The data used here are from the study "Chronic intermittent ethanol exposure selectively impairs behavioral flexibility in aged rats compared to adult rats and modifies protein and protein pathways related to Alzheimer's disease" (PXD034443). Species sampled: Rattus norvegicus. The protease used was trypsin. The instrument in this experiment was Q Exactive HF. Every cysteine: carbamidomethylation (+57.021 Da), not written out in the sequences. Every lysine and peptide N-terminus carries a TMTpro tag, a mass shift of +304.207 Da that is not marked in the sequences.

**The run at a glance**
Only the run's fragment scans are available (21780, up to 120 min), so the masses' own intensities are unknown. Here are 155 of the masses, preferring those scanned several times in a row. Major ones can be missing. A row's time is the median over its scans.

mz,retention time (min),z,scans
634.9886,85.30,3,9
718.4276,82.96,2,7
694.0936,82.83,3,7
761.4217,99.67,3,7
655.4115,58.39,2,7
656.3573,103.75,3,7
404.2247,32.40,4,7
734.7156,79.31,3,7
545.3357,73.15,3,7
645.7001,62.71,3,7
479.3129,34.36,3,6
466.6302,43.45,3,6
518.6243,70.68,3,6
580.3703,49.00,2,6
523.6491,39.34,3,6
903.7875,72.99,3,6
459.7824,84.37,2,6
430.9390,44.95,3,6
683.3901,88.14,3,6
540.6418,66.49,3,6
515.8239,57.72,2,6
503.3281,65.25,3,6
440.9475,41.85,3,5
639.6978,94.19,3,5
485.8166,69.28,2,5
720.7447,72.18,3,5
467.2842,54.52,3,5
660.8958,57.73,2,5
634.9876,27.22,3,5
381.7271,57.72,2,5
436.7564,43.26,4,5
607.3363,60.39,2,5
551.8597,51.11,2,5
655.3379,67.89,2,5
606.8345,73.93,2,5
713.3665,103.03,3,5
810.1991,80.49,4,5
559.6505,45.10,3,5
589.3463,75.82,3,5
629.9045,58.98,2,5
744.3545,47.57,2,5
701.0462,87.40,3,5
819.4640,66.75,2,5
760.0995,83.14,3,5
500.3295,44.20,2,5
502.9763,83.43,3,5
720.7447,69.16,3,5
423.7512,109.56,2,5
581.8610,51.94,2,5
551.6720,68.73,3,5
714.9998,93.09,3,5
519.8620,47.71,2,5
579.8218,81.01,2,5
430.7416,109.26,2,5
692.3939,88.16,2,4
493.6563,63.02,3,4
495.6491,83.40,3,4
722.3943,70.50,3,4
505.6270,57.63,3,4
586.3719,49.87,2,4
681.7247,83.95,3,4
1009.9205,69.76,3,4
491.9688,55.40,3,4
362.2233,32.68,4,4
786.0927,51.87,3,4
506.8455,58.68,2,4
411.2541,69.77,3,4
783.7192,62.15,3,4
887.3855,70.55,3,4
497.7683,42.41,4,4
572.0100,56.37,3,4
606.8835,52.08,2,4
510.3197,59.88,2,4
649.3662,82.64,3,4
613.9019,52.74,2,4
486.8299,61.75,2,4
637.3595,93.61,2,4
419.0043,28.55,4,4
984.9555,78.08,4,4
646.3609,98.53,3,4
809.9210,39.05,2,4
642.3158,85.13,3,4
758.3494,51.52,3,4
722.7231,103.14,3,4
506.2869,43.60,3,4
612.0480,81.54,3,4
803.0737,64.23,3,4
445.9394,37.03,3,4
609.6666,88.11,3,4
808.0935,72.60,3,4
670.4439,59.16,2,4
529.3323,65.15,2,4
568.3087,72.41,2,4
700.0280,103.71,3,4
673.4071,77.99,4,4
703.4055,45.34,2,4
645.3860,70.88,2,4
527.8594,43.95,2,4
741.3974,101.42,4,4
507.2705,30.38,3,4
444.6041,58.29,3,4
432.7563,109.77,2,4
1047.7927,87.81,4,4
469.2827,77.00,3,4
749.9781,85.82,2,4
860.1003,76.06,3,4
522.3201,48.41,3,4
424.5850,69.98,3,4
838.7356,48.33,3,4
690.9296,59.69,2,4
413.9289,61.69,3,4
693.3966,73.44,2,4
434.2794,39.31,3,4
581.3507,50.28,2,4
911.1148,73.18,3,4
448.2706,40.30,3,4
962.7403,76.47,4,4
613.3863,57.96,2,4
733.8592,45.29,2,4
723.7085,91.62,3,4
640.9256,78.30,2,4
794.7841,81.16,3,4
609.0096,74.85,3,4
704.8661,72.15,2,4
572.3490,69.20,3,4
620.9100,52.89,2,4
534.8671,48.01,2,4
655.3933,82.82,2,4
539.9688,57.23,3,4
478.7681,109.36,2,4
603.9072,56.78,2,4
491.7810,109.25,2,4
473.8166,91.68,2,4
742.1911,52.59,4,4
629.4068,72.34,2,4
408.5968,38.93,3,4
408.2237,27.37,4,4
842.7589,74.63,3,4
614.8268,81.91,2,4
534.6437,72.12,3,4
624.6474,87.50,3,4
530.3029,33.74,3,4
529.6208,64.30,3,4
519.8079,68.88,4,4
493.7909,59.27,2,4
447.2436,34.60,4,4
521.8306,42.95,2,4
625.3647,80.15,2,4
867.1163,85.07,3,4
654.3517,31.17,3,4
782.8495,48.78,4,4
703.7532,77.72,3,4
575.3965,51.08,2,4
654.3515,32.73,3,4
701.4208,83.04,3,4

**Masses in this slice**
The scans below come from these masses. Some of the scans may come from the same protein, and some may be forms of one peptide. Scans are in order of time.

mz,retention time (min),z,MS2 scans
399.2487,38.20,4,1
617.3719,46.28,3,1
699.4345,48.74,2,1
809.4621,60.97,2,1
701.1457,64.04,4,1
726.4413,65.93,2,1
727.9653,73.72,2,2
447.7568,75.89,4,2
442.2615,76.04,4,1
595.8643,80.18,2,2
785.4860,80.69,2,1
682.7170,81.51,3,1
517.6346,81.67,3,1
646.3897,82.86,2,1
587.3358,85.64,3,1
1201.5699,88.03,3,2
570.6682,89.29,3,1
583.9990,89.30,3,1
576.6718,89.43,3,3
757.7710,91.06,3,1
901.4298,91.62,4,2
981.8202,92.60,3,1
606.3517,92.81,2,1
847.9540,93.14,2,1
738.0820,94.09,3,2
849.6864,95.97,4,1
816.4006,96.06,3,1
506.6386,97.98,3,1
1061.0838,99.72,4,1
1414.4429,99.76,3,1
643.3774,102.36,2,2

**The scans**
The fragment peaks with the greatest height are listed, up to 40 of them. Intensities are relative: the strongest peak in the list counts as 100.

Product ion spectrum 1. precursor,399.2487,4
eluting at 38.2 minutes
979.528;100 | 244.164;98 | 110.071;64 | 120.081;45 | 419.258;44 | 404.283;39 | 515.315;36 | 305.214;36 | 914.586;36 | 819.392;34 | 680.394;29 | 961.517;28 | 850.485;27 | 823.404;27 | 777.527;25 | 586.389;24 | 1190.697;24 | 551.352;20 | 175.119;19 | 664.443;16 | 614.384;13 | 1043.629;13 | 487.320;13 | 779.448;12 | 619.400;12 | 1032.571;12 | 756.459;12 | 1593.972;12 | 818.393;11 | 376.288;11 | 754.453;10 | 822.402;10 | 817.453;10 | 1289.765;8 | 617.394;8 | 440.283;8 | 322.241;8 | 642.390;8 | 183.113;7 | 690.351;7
Possible identities:
1) VFEHIGKR 99%
Peak assignments: Imm-H (110.071), Imm-F (120.081), y(1) (175.119), cleaved tag (305.214), a(1) (376.288), b(1) (404.283), b(2) (551.352), y(3) (664.443), b(3) (680.394), y(4) (777.527), b(4) (817.453), y(5) (914.586), y(6) (1043.629), y(7) (1190.697), parent (1593.972)

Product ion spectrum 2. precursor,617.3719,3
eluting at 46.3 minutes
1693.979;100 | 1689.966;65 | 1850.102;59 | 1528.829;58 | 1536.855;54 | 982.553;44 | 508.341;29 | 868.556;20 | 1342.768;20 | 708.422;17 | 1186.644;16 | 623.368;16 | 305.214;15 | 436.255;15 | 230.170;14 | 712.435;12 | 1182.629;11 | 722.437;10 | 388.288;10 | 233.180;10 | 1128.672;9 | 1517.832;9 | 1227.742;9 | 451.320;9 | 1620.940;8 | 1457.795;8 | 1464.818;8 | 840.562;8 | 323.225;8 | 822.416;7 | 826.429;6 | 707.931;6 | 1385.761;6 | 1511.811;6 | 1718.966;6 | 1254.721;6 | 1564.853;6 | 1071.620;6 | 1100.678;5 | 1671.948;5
Possible identities:
1) MKPYVDGK 99%
Peak assignments: cleaved tag (305.214), b(1) (436.255), y(1) (451.320), y(2) (508.341), y(3) (623.368), y(7)++ (707.931), y(4) (722.437), a(2) (840.562), b(2) (868.556), y(6) (982.553), a(4) (1100.678), b(4) (1128.672), b(5) (1227.742), b(6) (1342.768), parent (1850.102)

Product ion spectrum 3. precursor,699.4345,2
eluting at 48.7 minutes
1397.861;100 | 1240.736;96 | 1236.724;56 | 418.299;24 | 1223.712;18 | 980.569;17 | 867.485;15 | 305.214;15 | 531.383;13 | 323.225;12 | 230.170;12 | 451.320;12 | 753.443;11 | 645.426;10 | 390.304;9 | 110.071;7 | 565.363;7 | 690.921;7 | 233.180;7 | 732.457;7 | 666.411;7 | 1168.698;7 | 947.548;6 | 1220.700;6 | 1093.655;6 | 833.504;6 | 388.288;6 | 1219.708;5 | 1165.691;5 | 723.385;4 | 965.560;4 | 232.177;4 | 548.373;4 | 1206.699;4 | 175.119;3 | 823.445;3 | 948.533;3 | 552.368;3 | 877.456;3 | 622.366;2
Possible identities:
1) LLNSTNK 99%
Peak assignments: cleaved tag (305.214), a(1) (390.304), b(1) (418.299), y(1) (451.320), b(2) (531.383), y(2) (565.363), b(3) (645.426), y(3) (666.411), parent-NH3++ (690.921), b(4) (732.457), y(4) (753.443), b(5) (833.504), y(5) (867.485), b(6) (947.548), y(6) (980.569), parent (1397.861)

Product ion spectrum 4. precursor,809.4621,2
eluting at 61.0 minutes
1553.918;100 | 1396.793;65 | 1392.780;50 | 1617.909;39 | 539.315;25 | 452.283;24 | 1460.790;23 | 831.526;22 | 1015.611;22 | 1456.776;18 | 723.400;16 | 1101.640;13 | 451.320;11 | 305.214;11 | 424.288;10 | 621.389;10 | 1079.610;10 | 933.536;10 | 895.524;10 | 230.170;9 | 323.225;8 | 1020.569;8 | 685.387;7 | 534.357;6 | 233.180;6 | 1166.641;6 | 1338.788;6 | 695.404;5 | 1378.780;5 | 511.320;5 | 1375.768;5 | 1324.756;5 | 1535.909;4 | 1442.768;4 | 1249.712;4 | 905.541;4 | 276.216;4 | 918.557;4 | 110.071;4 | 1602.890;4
Possible identities:
1) FSPSPLSM(+15.99)K 99%
Peak assignments: cleaved tag (305.214), a(1) (424.288), y(1) (451.320), b(1) (452.283), a(2) (511.320), y(2)-CH4SO (534.357), b(2) (539.315), y(3)-CH4SO (621.389), y(3) (685.387), a(4) (695.404), b(4) (723.400), y(5)-CH4SO (831.526), y(5) (895.524), a(6) (905.541), y(6)-CH4SO (918.557), b(6) (933.536), y(7)-CH4SO (1015.611), b(7) (1020.569), y(7) (1079.610), y(8) (1166.641), parent (1617.909)

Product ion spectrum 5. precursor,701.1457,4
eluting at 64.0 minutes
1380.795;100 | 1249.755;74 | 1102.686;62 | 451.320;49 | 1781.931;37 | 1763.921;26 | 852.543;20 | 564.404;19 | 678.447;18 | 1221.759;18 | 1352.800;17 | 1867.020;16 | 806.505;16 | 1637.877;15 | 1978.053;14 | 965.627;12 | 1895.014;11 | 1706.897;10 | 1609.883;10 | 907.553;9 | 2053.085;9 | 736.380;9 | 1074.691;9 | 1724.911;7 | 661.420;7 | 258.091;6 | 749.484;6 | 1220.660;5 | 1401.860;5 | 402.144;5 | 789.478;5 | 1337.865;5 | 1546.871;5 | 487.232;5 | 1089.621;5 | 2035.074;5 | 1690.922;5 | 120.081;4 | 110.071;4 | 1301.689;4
Possible identities:
1) KDIHFMPCSGLTGANLK 50%
2) KDIHFMPCSGLTGANIK 50%
Mass alone cannot separate the I and L versions.
Peak assignments for the leading candidate: Imm-H (110.071), Imm-F (120.081), internal PC (258.091), internal PCSG (402.144), y(1) (451.320), y(2) (564.404), y(3)-NH3 (661.420), y(3) (678.447), y(4) (749.484), y(5)-NH3 (789.478), y(5) (806.505), b(2) (852.543), y(6) (907.553), b(3) (965.627), a(4) (1074.691), b(4) (1102.686), a(5) (1221.759), b(5) (1249.755), a(6) (1352.800), b(6) (1380.795), a(8) (1609.883), b(8) (1637.877), b(9)-H2O (1706.897), b(9) (1724.911), b(10)-H2O (1763.921), b(10) (1781.931), a(11) (1867.020), b(11) (1895.014), b(12)-H2O (1978.053), b(13)-H2O (2035.074), b(13) (2053.085)

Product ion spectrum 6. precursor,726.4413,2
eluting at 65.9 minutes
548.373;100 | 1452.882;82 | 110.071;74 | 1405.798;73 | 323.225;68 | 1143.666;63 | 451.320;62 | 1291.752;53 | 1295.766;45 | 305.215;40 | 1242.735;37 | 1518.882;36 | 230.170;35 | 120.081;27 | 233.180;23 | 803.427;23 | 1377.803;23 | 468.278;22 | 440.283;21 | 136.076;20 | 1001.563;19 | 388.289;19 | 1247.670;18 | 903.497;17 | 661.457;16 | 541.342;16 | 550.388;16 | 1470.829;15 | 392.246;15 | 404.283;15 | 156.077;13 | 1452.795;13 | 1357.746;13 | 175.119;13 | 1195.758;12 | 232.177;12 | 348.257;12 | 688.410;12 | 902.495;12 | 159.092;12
Possible identities:
1) YTSFVVK 95%
Peak assignments: Imm-F (120.081), Imm-Y (136.076), cleaved tag (305.215), a(1) (440.283), y(1) (451.320), b(1) (468.278), y(2) (550.388), b(4) (803.427), b(5) (902.495), b(6) (1001.563)

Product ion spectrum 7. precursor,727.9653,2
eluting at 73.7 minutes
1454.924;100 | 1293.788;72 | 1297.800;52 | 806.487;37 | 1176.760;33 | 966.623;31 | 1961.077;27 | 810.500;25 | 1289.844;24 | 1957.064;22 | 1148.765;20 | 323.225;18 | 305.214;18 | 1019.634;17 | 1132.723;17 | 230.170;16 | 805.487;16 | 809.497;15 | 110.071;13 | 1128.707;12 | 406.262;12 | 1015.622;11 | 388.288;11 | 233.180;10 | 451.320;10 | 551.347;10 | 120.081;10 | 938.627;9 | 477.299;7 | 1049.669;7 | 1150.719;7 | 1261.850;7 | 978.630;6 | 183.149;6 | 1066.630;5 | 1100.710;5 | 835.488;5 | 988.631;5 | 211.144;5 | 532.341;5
Possible identities:
1) TAGKPILF 99%
Peak assignments: Imm-F (120.081), cleaved tag (305.214), b(1) (406.262), b(2) (477.299), b(5)++ (532.341), a(4) (938.627), b(4) (966.623), y(6) (978.630), y(7) (1049.669), a(6) (1148.765), b(6) (1176.760), a(7) (1261.850), b(7) (1289.844), parent (1454.924)

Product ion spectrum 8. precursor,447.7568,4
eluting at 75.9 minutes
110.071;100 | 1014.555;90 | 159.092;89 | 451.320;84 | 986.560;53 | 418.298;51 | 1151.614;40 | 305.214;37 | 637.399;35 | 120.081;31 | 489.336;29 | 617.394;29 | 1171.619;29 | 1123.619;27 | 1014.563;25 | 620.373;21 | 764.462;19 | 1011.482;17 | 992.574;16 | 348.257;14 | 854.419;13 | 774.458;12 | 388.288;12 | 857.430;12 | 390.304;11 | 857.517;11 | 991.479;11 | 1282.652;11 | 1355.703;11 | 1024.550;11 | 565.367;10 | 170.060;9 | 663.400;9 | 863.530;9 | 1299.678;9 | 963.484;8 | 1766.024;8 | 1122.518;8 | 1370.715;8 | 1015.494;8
Possible identities:
1) LAQFVEHWK and a sodium ion in place of a proton (+21.982 Da), position not fixed by the fragments 90%
Peak assignments: Imm-H (110.071), Imm-F (120.081), Imm-W (159.092), cleaved tag (305.214), a(1) (390.304), b(1) (418.298), y(1) (451.320), b(2) (489.336), b(3) (617.394), y(2)-NH3 (620.373), y(2) (637.399), b(4) (764.462), y(3) (774.458), b(5) (863.530), a(6) (986.560), b(6) (1014.555), y(5) (1024.550), a(7) (1123.619), b(7) (1151.614), y(6) (1171.619), y(7)-NH3 (1282.652), y(7) (1299.678), y(8) (1370.715)

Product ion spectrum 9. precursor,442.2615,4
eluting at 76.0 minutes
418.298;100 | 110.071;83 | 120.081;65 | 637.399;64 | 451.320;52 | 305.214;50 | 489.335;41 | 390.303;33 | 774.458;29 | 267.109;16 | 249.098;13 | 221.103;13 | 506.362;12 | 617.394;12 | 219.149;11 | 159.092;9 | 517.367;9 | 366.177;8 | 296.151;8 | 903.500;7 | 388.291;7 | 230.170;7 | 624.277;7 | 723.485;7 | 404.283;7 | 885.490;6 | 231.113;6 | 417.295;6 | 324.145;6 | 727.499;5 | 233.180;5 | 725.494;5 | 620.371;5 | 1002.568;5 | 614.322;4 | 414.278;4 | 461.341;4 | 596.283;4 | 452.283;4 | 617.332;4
Against scan 8, this peptide measures about 21.98 Da lighter. Recurring here: that scan's b(1), b(2), b(3), y(1), y(2) and y(3). Shifted by that mass: that scan's y(5) to 1002.568.
Possible identities:
1) LAQFVEHWK 99%
Peak assignments: Imm-H (110.071), Imm-F (120.081), Imm-W (159.092), internal EH-H2O (249.098), internal EH (267.109), internal HW-CO (296.151), cleaved tag (305.214), internal HW (324.145), internal VEH (366.177), a(1) (390.303), b(1) (418.298), y(1) (451.320), a(2) (461.341), b(2) (489.335), b(3) (617.394), y(2)-NH3 (620.371), y(2) (637.399), y(3) (774.458), y(4)-H2O (885.490), y(4) (903.500), y(5) (1002.568)

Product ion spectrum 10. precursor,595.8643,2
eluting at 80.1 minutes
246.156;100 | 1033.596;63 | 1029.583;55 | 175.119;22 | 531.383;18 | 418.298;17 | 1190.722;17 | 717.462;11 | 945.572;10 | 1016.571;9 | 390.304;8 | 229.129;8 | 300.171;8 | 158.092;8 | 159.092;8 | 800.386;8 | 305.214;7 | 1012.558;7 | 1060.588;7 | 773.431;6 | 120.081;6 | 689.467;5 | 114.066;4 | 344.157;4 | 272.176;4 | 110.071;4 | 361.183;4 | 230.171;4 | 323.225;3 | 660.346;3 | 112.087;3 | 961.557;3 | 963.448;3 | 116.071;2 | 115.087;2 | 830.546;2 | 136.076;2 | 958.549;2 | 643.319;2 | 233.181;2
Possible identities:
1) ILWIDAR 99%
Peak assignments: Imm-R-NH3 (112.087), y(1)-NH3 (158.092), Imm-W (159.092), y(1) (175.119), y(2)-NH3 (229.129), y(2) (246.156), internal LW-CO (272.176), internal LW (300.171), cleaved tag (305.214), y(3)-NH3 (344.157), y(3) (361.183), a(1) (390.304), b(1) (418.298), b(2) (531.383), y(5)-NH3 (643.319), y(5) (660.346), a(3) (689.467), b(3) (717.462), y(6) (773.431), b(4) (830.546), b(5) (945.572), parent (1190.722)

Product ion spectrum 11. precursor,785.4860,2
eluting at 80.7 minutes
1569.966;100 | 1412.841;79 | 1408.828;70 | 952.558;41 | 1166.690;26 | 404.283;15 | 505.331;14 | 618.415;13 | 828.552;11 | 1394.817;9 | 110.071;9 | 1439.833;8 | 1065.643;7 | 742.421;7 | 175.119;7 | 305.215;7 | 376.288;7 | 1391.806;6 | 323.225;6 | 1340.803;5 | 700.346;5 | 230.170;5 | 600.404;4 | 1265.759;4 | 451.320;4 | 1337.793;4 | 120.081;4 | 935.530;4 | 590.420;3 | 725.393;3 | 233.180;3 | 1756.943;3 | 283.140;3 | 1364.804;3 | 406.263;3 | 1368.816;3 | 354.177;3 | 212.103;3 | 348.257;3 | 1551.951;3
Possible identities:
1) VTIPLPNAALTR 90%
Peak assignments: y(1) (175.119), internal PNA (283.140), cleaved tag (305.215), internal PNAA (354.177), a(1) (376.288), b(1) (404.283), b(2) (505.331), a(3) (590.420), b(3)-H2O (600.404), b(3) (618.415), y(7)-NH3 (725.393), y(7) (742.421), b(5) (828.552), y(9)-NH3 (935.530), y(9) (952.558), y(10) (1065.643), y(11) (1166.690), parent (1569.966)

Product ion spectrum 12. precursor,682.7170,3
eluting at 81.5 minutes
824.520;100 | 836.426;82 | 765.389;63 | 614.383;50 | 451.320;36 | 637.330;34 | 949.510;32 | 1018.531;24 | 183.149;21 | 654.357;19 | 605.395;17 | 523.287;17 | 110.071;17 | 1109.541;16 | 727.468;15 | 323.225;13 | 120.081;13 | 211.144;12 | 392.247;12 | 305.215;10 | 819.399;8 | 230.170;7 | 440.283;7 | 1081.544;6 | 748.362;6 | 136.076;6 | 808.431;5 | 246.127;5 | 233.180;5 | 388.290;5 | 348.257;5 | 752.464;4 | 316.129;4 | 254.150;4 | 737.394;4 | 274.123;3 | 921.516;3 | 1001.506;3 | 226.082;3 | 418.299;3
Possible identities:
1) SMNQAICIPLYK 99%
Peak assignments: Imm-Y (136.076), internal IP-CO (183.149), internal IP (211.144), internal IC-CO (246.127), internal IC (274.123), cleaved tag (305.215), b(1) (392.247), y(1) (451.320), b(2) (523.287), y(2) (614.383), b(3) (637.330), y(3) (727.468), a(4) (737.394), b(4)-NH3 (748.362), b(4) (765.389), a(5) (808.431), b(5)-NH3 (819.399), y(4) (824.520), b(5) (836.426), a(6) (921.516), b(6) (949.510), a(7) (1081.544), b(7) (1109.541)

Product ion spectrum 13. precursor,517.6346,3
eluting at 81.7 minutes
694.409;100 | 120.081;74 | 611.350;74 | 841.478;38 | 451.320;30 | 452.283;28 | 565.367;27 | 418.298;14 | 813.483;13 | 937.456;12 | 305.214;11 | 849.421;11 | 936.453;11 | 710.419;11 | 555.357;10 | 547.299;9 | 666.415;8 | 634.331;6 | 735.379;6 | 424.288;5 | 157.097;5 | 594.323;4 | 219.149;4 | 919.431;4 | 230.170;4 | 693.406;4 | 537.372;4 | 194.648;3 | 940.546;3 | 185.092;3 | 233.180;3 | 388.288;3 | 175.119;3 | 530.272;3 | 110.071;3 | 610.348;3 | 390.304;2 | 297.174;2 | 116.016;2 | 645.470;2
Possible identities:
1) FIEFVCK 99%
Peak assignments: Imm-F (120.081), cleaved tag (305.214), a(1) (424.288), y(1) (451.320), b(1) (452.283), a(2) (537.372), b(2) (565.367), y(2)-NH3 (594.323), y(2) (611.350), a(3) (666.415), b(3) (694.409), y(3) (710.419), a(4) (813.483), b(4) (841.478), b(5) (940.546)

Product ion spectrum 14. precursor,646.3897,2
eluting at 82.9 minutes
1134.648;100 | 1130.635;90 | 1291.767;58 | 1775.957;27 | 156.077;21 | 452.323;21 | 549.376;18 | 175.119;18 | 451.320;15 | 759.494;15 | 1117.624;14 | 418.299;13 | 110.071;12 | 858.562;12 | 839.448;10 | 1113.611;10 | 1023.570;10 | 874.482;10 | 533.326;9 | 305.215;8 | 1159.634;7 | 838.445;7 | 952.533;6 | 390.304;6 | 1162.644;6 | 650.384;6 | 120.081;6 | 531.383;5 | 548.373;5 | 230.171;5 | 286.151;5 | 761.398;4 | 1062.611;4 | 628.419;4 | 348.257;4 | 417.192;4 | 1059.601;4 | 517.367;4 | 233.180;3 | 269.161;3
Possible identities:
1) IIDIVMQR 99%
Peak assignments: y(1) (175.119), y(2)-NH3 (286.151), cleaved tag (305.215), a(1) (390.304), y(3)-NH3 (417.192), b(1) (418.299), b(2) (531.383), b(4) (759.494), y(6) (761.398), b(5) (858.562), y(7) (874.482), parent (1291.767)

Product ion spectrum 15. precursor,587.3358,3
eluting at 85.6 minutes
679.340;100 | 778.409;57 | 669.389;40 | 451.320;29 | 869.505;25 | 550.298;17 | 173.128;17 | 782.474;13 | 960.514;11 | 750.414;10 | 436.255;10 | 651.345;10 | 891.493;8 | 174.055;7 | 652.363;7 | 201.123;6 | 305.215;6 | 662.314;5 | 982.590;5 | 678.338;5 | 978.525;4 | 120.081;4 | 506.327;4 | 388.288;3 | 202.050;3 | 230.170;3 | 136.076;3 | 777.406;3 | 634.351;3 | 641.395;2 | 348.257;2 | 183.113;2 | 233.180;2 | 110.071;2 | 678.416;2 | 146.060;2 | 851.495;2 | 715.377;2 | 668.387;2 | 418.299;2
Possible identities:
1) MNEVISLW(+31.99)K 90%
Peak assignments: internal IS-CO (173.128), internal IS-H2O (183.113), internal IS (201.123), cleaved tag (305.215), b(1) (436.255), y(1) (451.320), b(2) (550.298), a(3) (651.345), y(2)-NH3 (652.363), b(3)-NH3 (662.314), y(2) (669.389), b(3) (679.340), a(4) (750.414), b(4) (778.409), y(3) (782.474), y(4)-H2O (851.495), y(4) (869.505), b(5) (891.493), b(6)-H2O (960.514), b(6) (978.525), y(5) (982.590)

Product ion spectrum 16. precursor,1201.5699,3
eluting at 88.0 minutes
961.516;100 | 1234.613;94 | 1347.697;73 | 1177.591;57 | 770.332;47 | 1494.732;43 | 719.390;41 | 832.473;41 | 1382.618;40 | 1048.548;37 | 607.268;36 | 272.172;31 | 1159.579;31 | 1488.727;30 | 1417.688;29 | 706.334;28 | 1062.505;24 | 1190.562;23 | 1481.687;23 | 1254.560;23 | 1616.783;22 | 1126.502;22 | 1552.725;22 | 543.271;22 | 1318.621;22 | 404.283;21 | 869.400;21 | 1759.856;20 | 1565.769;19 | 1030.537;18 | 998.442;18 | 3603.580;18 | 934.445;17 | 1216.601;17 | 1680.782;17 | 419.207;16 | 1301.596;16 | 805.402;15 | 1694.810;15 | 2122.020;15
Possible identities:
1) VAEDLESEGLM(+15.99)AEEVQAVQQQEVYGMM(+15.99)PR 95%
Peak assignments: y(2) (272.172), b(1) (404.283), y(3) (419.207), y(5)-CH4SO (543.271), y(5) (607.268), y(6)-CH4SO (706.334), b(4) (719.390), y(6) (770.332), y(7)-CH4SO (805.402), b(5) (832.473), y(7) (869.400), y(8)-CH4SO (934.445), b(6) (961.516), y(8) (998.442), b(7)-H2O (1030.537), b(7) (1048.548), y(9)-CH4SO (1062.505), y(9) (1126.502), b(8)-H2O (1159.579), b(8) (1177.591), y(10)-CH4SO (1190.562), b(9)-H2O (1216.601), b(9) (1234.613), y(10) (1254.560), y(11)-CH4SO (1318.621), b(10) (1347.697), y(11) (1382.618), y(12)-CH4SO (1417.688), y(12) (1481.687), y(13)-CH4SO (1488.727), b(11) (1494.732), y(13) (1552.725), b(12) (1565.769), y(14)-CH4SO (1616.783), y(14) (1680.782), b(13) (1694.810), b(14)-CH4SO (1759.856), b(17) (2122.020)

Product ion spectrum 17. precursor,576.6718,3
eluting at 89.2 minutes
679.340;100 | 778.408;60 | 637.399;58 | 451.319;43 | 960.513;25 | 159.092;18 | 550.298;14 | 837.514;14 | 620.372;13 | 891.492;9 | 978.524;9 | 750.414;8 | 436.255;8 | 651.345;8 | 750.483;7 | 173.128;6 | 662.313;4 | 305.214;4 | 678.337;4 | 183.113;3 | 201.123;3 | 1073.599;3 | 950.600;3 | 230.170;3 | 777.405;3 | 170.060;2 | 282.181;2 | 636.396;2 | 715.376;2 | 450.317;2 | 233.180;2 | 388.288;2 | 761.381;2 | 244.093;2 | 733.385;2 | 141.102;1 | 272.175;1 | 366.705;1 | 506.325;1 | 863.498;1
Relative to scan 15, the neutral mass is about 31.99 Da lighter. The peaks in common include scan 15's b(1), b(2), b(3), b(4), b(5), b(6) and y(1). Moved by the same mass: scan 15's y(2) to 637.399, y(3) to 750.483, y(4) to 837.514, y(5) to 950.600.
Possible identities:
1) MNEVISLWK 99%
Peak assignments: Imm-W (159.092), internal IS-CO (173.128), internal IS-H2O (183.113), internal IS (201.123), internal NE (244.093), cleaved tag (305.214), b(1) (436.255), y(1) (451.319), b(2) (550.298), y(2)-NH3 (620.372), y(2) (637.399), a(3) (651.345), b(3)-NH3 (662.313), b(3) (679.340), a(4) (750.414), y(3) (750.483), b(4)-NH3 (761.381), b(4) (778.408), y(4) (837.514), a(5) (863.498), b(5) (891.492), y(5) (950.600), b(6)-H2O (960.513), b(6) (978.524), b(7)-H2O (1073.599)

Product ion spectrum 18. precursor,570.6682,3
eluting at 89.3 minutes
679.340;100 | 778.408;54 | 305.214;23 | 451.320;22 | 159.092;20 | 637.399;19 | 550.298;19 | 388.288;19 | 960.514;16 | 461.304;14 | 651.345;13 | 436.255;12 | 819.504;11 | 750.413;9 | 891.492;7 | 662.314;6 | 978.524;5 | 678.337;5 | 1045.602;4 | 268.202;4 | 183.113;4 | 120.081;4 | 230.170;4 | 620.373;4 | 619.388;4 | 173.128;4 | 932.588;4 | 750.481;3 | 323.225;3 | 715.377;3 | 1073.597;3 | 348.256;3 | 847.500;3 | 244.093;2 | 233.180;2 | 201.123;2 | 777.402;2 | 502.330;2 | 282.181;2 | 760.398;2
Against scan 17, the neutral mass is about 18.01 Da lighter. Shared peaks include scan 17's b(1), b(2), b(3), b(4), b(5), y(1), y(2) and y(3). Shifted by that mass: that scan's b(6) to 960.514, y(4) to 819.504, y(5) to 932.588.
Possible identities:
1) MNEVIS(-18.01)LWK 90%
Peak assignments: Imm-W (159.092), internal IS(-18.01) (183.113), internal NE (244.093), internal VIS(-18.01) (282.181), cleaved tag (305.214), b(1) (436.255), y(1) (451.320), b(2) (550.298), y(2)-H2O (619.388), y(2)-NH3 (620.373), y(2) (637.399), a(3) (651.345), b(3)-NH3 (662.314), b(3) (679.340), a(4) (750.413), y(3) (750.481), b(4)-H2O (760.398), b(4) (778.408), y(4) (819.504), b(5) (891.492), y(5) (932.588), b(6) (960.514), a(7) (1045.602), b(7) (1073.597)

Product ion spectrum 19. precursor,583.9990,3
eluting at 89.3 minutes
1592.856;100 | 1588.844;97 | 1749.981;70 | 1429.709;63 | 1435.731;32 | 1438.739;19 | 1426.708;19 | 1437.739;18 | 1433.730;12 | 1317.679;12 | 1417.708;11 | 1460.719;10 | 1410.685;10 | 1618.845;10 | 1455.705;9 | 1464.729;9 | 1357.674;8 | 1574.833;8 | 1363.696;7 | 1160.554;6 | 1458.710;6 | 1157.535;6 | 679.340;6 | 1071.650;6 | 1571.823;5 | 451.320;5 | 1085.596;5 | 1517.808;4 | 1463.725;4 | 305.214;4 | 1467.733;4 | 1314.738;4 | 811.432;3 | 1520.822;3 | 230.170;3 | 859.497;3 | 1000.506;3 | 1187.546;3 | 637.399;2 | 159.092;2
Possible identities: unassigned

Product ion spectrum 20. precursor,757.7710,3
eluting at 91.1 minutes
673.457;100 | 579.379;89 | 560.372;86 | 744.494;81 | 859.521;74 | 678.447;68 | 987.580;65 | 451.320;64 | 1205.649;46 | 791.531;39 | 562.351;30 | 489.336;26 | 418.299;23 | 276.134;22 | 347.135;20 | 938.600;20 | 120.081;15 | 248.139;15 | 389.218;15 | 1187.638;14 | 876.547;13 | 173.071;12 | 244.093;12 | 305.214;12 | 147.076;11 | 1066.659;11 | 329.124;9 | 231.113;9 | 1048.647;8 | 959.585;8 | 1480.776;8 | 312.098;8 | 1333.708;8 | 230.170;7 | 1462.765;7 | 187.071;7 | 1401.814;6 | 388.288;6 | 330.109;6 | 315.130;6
Possible identities:
1) LAALADQW(+31.99)QFLVQK 90%
Peak assignments: Imm-F (120.081), internal AD (187.071), internal DQ (244.093), internal QF-CO (248.139), internal QF (276.134), cleaved tag (305.214), internal ADQ (315.130), internal QW(+31.99) (347.135), internal QFL (389.218), b(1) (418.299), y(1) (451.320), b(2) (489.336), b(3) (560.372), y(2)-NH3 (562.351), y(2) (579.379), b(4) (673.457), y(3) (678.447), b(5) (744.494), y(4) (791.531), b(6) (859.521), y(5) (938.600), a(7) (959.585), b(7) (987.580), y(6) (1066.659), b(8)-H2O (1187.638), b(8) (1205.649), b(9) (1333.708), b(10)-H2O (1462.765), b(10) (1480.776)

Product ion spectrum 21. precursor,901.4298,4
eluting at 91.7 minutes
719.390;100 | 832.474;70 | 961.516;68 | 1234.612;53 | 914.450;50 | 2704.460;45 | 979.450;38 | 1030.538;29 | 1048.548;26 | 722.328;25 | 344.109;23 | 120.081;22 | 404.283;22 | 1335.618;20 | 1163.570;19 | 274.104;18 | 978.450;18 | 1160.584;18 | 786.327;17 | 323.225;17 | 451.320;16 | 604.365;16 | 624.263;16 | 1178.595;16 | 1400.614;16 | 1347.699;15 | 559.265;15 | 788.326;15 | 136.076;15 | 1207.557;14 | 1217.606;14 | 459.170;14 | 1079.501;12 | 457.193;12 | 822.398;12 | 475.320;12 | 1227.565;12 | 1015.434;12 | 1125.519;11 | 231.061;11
The same neutral mass as scan 16, in a different charge state, but 4 min later. A modification may sit on another residue here, which would move the fragments between the two sites. Recurring here: that scan's b(1), b(4), b(5), b(6), b(7), b(9) and b(10).
Possible identities:
1) VAEDLESEGLMAEEVQAVQQQEVYGM(+15.99)M(+15.99)PR 90%
Peak assignments: Imm-Y (136.076), internal SEG (274.104), b(1) (404.283), b(2) (475.320), y(5)-CH4SO (559.265), b(3) (604.365), b(4) (719.390), y(6)-CH4SO (722.328), y(6) (786.327), b(5) (832.474), b(6) (961.516), b(7)-H2O (1030.538), b(7) (1048.548), b(9) (1234.612), b(10) (1347.699)

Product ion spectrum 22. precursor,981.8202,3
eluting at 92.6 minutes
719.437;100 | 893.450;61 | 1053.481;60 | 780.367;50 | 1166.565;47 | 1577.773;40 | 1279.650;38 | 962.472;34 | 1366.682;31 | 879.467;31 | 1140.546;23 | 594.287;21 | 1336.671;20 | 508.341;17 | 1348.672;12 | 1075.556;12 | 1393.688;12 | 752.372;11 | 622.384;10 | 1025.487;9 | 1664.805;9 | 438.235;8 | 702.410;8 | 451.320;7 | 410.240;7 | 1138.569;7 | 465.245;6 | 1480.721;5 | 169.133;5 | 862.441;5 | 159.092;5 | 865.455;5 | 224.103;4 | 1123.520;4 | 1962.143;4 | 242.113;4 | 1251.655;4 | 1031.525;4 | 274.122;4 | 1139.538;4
Possible identities:
1) CEWLCLLSPSGPVCTCPNGK 99%
Peak assignments: Imm-W (159.092), internal PSG-H2O (224.103), internal PSG (242.113), internal LC (274.122), internal PSGPV (438.235), y(1) (451.320), b(1) (465.245), y(2) (508.341), b(2) (594.287), y(3) (622.384), y(4)-NH3 (702.410), y(4) (719.437), a(3) (752.372), b(3) (780.367), y(5)-NH3 (862.441), a(4) (865.455), y(5) (879.467), b(4) (893.450), a(5) (1025.487), b(5) (1053.481), y(7)-NH3 (1123.520), a(6) (1138.569), y(7) (1140.546), b(6) (1166.565), a(7) (1251.655), b(7) (1279.650), y(9) (1336.671), b(8)-H2O (1348.672), b(8) (1366.682), y(10) (1393.688), y(11) (1480.721), y(12) (1577.773), y(13) (1664.805)

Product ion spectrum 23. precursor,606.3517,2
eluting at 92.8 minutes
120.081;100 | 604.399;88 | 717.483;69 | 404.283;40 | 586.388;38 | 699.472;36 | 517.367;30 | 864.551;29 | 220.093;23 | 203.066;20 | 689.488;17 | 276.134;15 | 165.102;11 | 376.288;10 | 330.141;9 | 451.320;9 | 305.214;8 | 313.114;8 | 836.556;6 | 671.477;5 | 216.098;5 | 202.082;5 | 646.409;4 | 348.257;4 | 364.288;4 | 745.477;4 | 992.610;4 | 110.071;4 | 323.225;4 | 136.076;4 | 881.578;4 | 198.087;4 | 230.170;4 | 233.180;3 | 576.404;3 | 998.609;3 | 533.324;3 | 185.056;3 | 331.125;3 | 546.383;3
Possible identities:
1) VISIFQSN 99%
Peak assignments: Imm-F (120.081), internal QS-H2O (198.087), y(2)-H2O (202.082), y(2)-NH3 (203.066), internal QS (216.098), y(2) (220.093), internal FQ (276.134), cleaved tag (305.214), y(3)-H2O (330.141), y(3)-NH3 (331.125), a(1) (376.288), b(1) (404.283), b(2) (517.367), a(3) (576.404), b(3)-H2O (586.388), b(3) (604.399), a(4) (689.488), b(4)-H2O (699.472), b(4) (717.483), a(5) (836.556), b(5) (864.551), b(6) (992.610)

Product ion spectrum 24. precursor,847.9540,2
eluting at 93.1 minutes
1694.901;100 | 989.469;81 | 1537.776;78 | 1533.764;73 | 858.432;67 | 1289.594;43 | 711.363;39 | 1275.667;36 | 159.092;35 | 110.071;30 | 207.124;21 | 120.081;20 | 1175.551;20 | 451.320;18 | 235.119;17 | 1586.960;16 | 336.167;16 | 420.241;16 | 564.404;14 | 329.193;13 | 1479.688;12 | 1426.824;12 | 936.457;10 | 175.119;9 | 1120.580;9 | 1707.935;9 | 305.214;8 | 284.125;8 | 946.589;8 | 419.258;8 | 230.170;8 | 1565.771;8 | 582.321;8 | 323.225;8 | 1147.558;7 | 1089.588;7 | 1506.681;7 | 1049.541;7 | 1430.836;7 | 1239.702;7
Possible identities:
1) DWVCALAFVPGR 95%
Peak assignments: Imm-F (120.081), Imm-W (159.092), y(1) (175.119), cleaved tag (305.214), y(3) (329.193), b(1) (420.241), b(5) (936.457), b(6) (1049.541), y(10) (1089.588), b(7) (1120.580), y(11) (1275.667), parent (1694.901)

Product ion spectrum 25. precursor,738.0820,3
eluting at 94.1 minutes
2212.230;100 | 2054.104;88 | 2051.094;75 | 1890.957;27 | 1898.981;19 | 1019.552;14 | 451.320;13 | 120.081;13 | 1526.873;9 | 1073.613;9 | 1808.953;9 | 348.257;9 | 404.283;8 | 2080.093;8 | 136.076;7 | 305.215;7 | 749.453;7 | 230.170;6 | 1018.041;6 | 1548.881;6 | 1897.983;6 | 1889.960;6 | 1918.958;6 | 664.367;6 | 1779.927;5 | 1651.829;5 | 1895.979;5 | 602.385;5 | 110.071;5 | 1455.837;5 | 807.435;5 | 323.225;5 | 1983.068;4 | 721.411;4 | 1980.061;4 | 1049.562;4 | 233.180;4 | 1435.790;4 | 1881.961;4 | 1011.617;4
Possible identities: not identified

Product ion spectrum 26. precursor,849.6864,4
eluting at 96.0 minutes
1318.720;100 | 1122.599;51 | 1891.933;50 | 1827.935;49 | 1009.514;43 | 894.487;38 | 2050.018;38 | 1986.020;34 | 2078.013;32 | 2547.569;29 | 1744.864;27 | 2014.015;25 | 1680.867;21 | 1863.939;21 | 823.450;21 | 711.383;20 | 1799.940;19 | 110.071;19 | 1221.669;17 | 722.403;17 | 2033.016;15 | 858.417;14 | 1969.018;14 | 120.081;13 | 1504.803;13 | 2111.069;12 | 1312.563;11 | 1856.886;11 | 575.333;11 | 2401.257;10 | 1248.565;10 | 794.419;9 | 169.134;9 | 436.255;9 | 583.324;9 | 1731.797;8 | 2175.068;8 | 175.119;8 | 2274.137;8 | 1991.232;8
Possible identities:
1) MFQM(+15.99)HSDDKFWPVLDATFVMVAR 99%
Peak assignments: Imm-H (110.071), Imm-F (120.081), y(1) (175.119), b(1) (436.255), y(5) (575.333), b(2) (583.324), b(3) (711.383), y(6) (722.403), b(4)-CH4SO (794.419), y(7) (823.450), b(4) (858.417), y(8) (894.487), y(9) (1009.514), y(10) (1122.599), y(11) (1221.669), b(8)-CH4SO (1248.565), b(8) (1312.563), y(12) (1318.720), y(13) (1504.803), b(9)-CH4SO (1680.867), b(9) (1744.864), b(10)-CH4SO (1827.935), a(10) (1863.939), b(10) (1891.933), b(11)-CH4SO (2014.015), a(11) (2050.018), b(11) (2078.013), b(12)-CH4SO (2111.069), b(12) (2175.068), b(13) (2274.137), y(18) (2401.257)

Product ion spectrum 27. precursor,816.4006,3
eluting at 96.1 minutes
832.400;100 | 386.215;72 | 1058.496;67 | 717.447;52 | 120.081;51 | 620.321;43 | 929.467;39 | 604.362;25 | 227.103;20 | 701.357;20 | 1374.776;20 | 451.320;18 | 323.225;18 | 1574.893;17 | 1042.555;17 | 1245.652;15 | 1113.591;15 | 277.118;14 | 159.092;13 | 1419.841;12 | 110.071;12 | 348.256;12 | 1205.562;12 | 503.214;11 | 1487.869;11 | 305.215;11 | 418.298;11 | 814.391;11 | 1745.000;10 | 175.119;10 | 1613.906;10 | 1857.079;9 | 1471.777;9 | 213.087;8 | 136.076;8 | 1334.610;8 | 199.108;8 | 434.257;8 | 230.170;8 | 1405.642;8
Possible identities:
1) EGEPDPEFEAILDTVDPNR 99%
Peak assignments: Imm-F (120.081), y(1) (175.119), internal EP-CO (199.108), internal PD (213.087), internal EP (227.103), internal EF (277.118), cleaved tag (305.215), y(3) (386.215), b(1) (434.257), internal PEFE (503.214), b(3) (620.321), y(6) (701.357), b(5)-H2O (814.391), b(5) (832.400), y(9) (1042.555), b(7) (1058.496), y(10) (1113.591), b(8) (1205.562), b(9) (1334.610), b(10) (1405.642)

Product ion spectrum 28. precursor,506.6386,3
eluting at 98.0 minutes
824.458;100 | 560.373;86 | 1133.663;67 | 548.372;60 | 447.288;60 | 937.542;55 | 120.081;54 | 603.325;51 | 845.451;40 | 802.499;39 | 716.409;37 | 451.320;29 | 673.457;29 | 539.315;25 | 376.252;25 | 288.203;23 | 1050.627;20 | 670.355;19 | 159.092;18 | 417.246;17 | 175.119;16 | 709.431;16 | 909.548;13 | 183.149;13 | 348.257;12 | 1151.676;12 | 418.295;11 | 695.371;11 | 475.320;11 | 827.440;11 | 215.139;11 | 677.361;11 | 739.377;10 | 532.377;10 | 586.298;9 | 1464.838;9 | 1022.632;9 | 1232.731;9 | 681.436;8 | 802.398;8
Possible identities:
1) AALLELWELR 99%
Peak assignments: Imm-W (159.092), y(1) (175.119), y(2) (288.203), a(1) (348.257), b(1) (376.252), y(3) (417.246), b(2) (447.288), a(3) (532.377), b(3) (560.373), y(4)-NH3 (586.298), y(4) (603.325), b(4) (673.457), y(5) (716.409), b(5) (802.499), y(6)-H2O (827.440), y(6) (845.451)

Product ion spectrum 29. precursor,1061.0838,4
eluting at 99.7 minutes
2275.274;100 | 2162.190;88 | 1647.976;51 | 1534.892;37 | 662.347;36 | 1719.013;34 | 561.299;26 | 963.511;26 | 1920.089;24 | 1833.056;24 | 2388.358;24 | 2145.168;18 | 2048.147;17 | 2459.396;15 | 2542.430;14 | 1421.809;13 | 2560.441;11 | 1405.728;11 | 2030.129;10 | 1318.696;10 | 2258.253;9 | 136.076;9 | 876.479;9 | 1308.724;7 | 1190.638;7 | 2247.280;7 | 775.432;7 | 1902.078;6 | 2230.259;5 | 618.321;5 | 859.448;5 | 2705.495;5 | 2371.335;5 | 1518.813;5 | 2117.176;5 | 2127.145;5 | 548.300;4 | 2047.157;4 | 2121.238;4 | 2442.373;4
Possible identities:
1) NEPVDRPPVLLIANSQNILATYLSGAQVSTITPTSTR 99%
Peak assignments: Imm-Y (136.076), b(2) (548.300), y(5) (561.299), y(6) (662.347), y(7) (775.432), b(5) (859.448), y(8) (876.479), y(9) (963.511), y(11) (1190.638), b(9) (1308.724), y(13) (1318.696), y(14) (1405.728), b(10) (1421.809), y(15) (1518.813), b(11) (1534.892), b(12) (1647.976), b(13) (1719.013), b(14) (1833.056), b(15)-H2O (1902.078), b(15) (1920.089), b(16)-H2O (2030.129), b(16) (2048.147), b(17)-NH3 (2145.168), b(17) (2162.190), a(18) (2247.280), b(18)-NH3 (2258.253), b(18) (2275.274), b(19)-NH3 (2371.335), b(19) (2388.358), b(20)-NH3 (2442.373), b(20) (2459.396), b(21)-H2O (2542.430), b(21) (2560.441), b(22)-H2O (2705.495)

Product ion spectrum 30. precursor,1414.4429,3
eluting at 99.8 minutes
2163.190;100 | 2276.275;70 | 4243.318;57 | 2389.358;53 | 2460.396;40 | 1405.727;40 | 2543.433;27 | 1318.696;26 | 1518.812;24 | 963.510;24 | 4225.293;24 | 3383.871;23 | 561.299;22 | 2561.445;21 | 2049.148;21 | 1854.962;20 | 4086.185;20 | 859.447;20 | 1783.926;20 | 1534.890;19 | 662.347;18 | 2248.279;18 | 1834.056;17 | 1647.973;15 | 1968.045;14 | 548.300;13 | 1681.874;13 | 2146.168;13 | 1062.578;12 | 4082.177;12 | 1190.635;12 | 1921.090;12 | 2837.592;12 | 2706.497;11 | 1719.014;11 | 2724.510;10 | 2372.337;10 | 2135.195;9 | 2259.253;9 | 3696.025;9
Same neutral mass as scan 29, at another charge and at about the same time. The peaks in common include that scan's b(13), y(5), y(6), y(9), y(11), y(13), y(14) and y(15).
Possible identities:
1) NEPVDRPPVLLIANSQNILATYLSGAQVSTITPTSTR 90%
Peak assignments: b(2) (548.300), y(5) (561.299), y(6) (662.347), b(5) (859.447), y(9) (963.510), y(10) (1062.578), y(11) (1190.635), y(13) (1318.696), y(14) (1405.727), y(15) (1518.812), b(11) (1534.890), b(12) (1647.973), y(16) (1681.874), b(13) (1719.014), b(21)-NH3 (2543.433), b(22)-NH3 (2706.497)

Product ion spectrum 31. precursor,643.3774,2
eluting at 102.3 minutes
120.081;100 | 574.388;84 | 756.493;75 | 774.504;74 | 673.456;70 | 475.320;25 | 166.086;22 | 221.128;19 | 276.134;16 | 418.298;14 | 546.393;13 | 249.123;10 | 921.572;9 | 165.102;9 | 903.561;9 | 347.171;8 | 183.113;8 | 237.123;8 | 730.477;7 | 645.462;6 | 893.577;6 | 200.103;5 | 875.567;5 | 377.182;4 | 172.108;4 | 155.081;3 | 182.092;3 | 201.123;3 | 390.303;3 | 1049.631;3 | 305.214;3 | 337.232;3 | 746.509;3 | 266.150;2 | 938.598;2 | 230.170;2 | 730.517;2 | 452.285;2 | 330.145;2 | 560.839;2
Possible identities:
1) LGVVTFQAF 99%
Peak assignments: Imm-F (120.081), y(1) (166.086), internal QA-CO (172.108), internal VT-H2O (183.113), internal QA (200.103), internal VT (201.123), internal TF-CO (221.128), y(2) (237.123), internal TF (249.123), internal FQ (276.134), cleaved tag (305.214), y(3)-H2O (347.171), internal TFQ (377.182), a(1) (390.303), b(1) (418.298), b(2) (475.320), a(3) (546.393), b(3) (574.388), a(4) (645.462), b(4) (673.456), a(5) (746.509), b(5)-H2O (756.493), b(5) (774.504), a(6) (893.577), b(6)-H2O (903.561), b(6) (921.572), b(7) (1049.631)

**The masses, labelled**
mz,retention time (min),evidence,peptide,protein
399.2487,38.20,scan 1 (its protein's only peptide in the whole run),VFEHIGKR,Cat (rests on one peptide)
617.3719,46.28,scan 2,MKPYVDGK,Sptan1
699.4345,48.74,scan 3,LLNSTNK,Sptan1
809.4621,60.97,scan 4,FSPSPLSM(+15.99)K,Pdk2 (or a close relative)
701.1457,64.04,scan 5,KDIHFMPCSGLTGANLK (I or L uncertain),Gspt1
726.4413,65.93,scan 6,YTSFVVK,Stk39 (or a close relative)
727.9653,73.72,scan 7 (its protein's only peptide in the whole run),TAGKPILF,Cert1 (rests on one peptide)
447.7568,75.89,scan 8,"LAQFVEHWK, carrying a sodium ion in place of a proton (+21.982 Da) at an undetermined site",Sptan1
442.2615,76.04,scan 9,LAQFVEHWK,Sptan1
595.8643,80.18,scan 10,ILWIDAR,Lrp1
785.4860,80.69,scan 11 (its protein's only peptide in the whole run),VTIPLPNAALTR,Reln (rests on one peptide)
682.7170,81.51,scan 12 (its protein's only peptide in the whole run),SMNQAICIPLYK,Anapc4 (rests on one peptide)
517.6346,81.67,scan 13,FIEFVCK,Hace1
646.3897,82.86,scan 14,IIDIVMQR,Kif21b
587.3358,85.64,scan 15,MNEVISLW(+31.99)K,Sptan1
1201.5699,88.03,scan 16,VAEDLESEGLM(+15.99)AEEVQAVQQQEVYGMM(+15.99)PR,Sptan1
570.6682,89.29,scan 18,MNEVIS(-18.01)LWK,Sptan1
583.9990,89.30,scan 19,unknown,-
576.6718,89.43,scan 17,MNEVISLWK,Sptan1
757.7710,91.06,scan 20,LAALADQW(+31.99)QFLVQK,Sptan1
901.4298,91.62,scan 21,VAEDLESEGLMAEEVQAVQQQEVYGM(+15.99)M(+15.99)PR,Sptan1
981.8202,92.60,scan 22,CEWLCLLSPSGPVCTCPNGK,Lrp1
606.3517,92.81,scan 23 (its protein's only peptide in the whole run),VISIFQSN,Dlg1 (rests on one peptide)
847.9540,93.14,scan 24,DWVCALAFVPGR,Kif21b
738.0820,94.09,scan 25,unknown,-
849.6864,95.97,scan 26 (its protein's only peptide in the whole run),MFQM(+15.99)HSDDKFWPVLDATFVMVAR,Acot9 (rests on one peptide)
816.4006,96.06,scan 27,EGEPDPEFEAILDTVDPNR,Sptan1
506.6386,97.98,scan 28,AALLELWELR,Sptan1
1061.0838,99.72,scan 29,NEPVDRPPVLLIANSQNILATYLSGAQVSTITPTSTR,Lrp1
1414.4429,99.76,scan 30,NEPVDRPPVLLIANSQNILATYLSGAQVSTITPTSTR,Lrp1
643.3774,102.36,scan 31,LGVVTFQAF,Actn1

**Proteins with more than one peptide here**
- Scans 2, 3, 8, 9, 15, 16, 17, 18, 20, 21, 27 and 28: 8 peptides of Spectrin alpha chain, non-erythrocytic 1 (Sptan1, P16086). These scans cover residues 450-459, 653-661, 996-1002, 1153-1181, 1633-1646, 1845-1853, 2364-2382 and 2445-2452 of its 2472 residues.
- Scans 10, 22, 29 and 30: 3 peptides of Prolow-density lipoprotein receptor-related protein 1 (Lrp1, G3V928). These scans cover residues 193-229, 1449-1455 and 4157-4176 of its 4545 residues.
- Scans 14 and 24: 2 peptides of Kinesin-like protein KIF21B (Kif21b, F1M5N7). These scans cover residues 919-926 and 1543-1554 of its 1634 residues.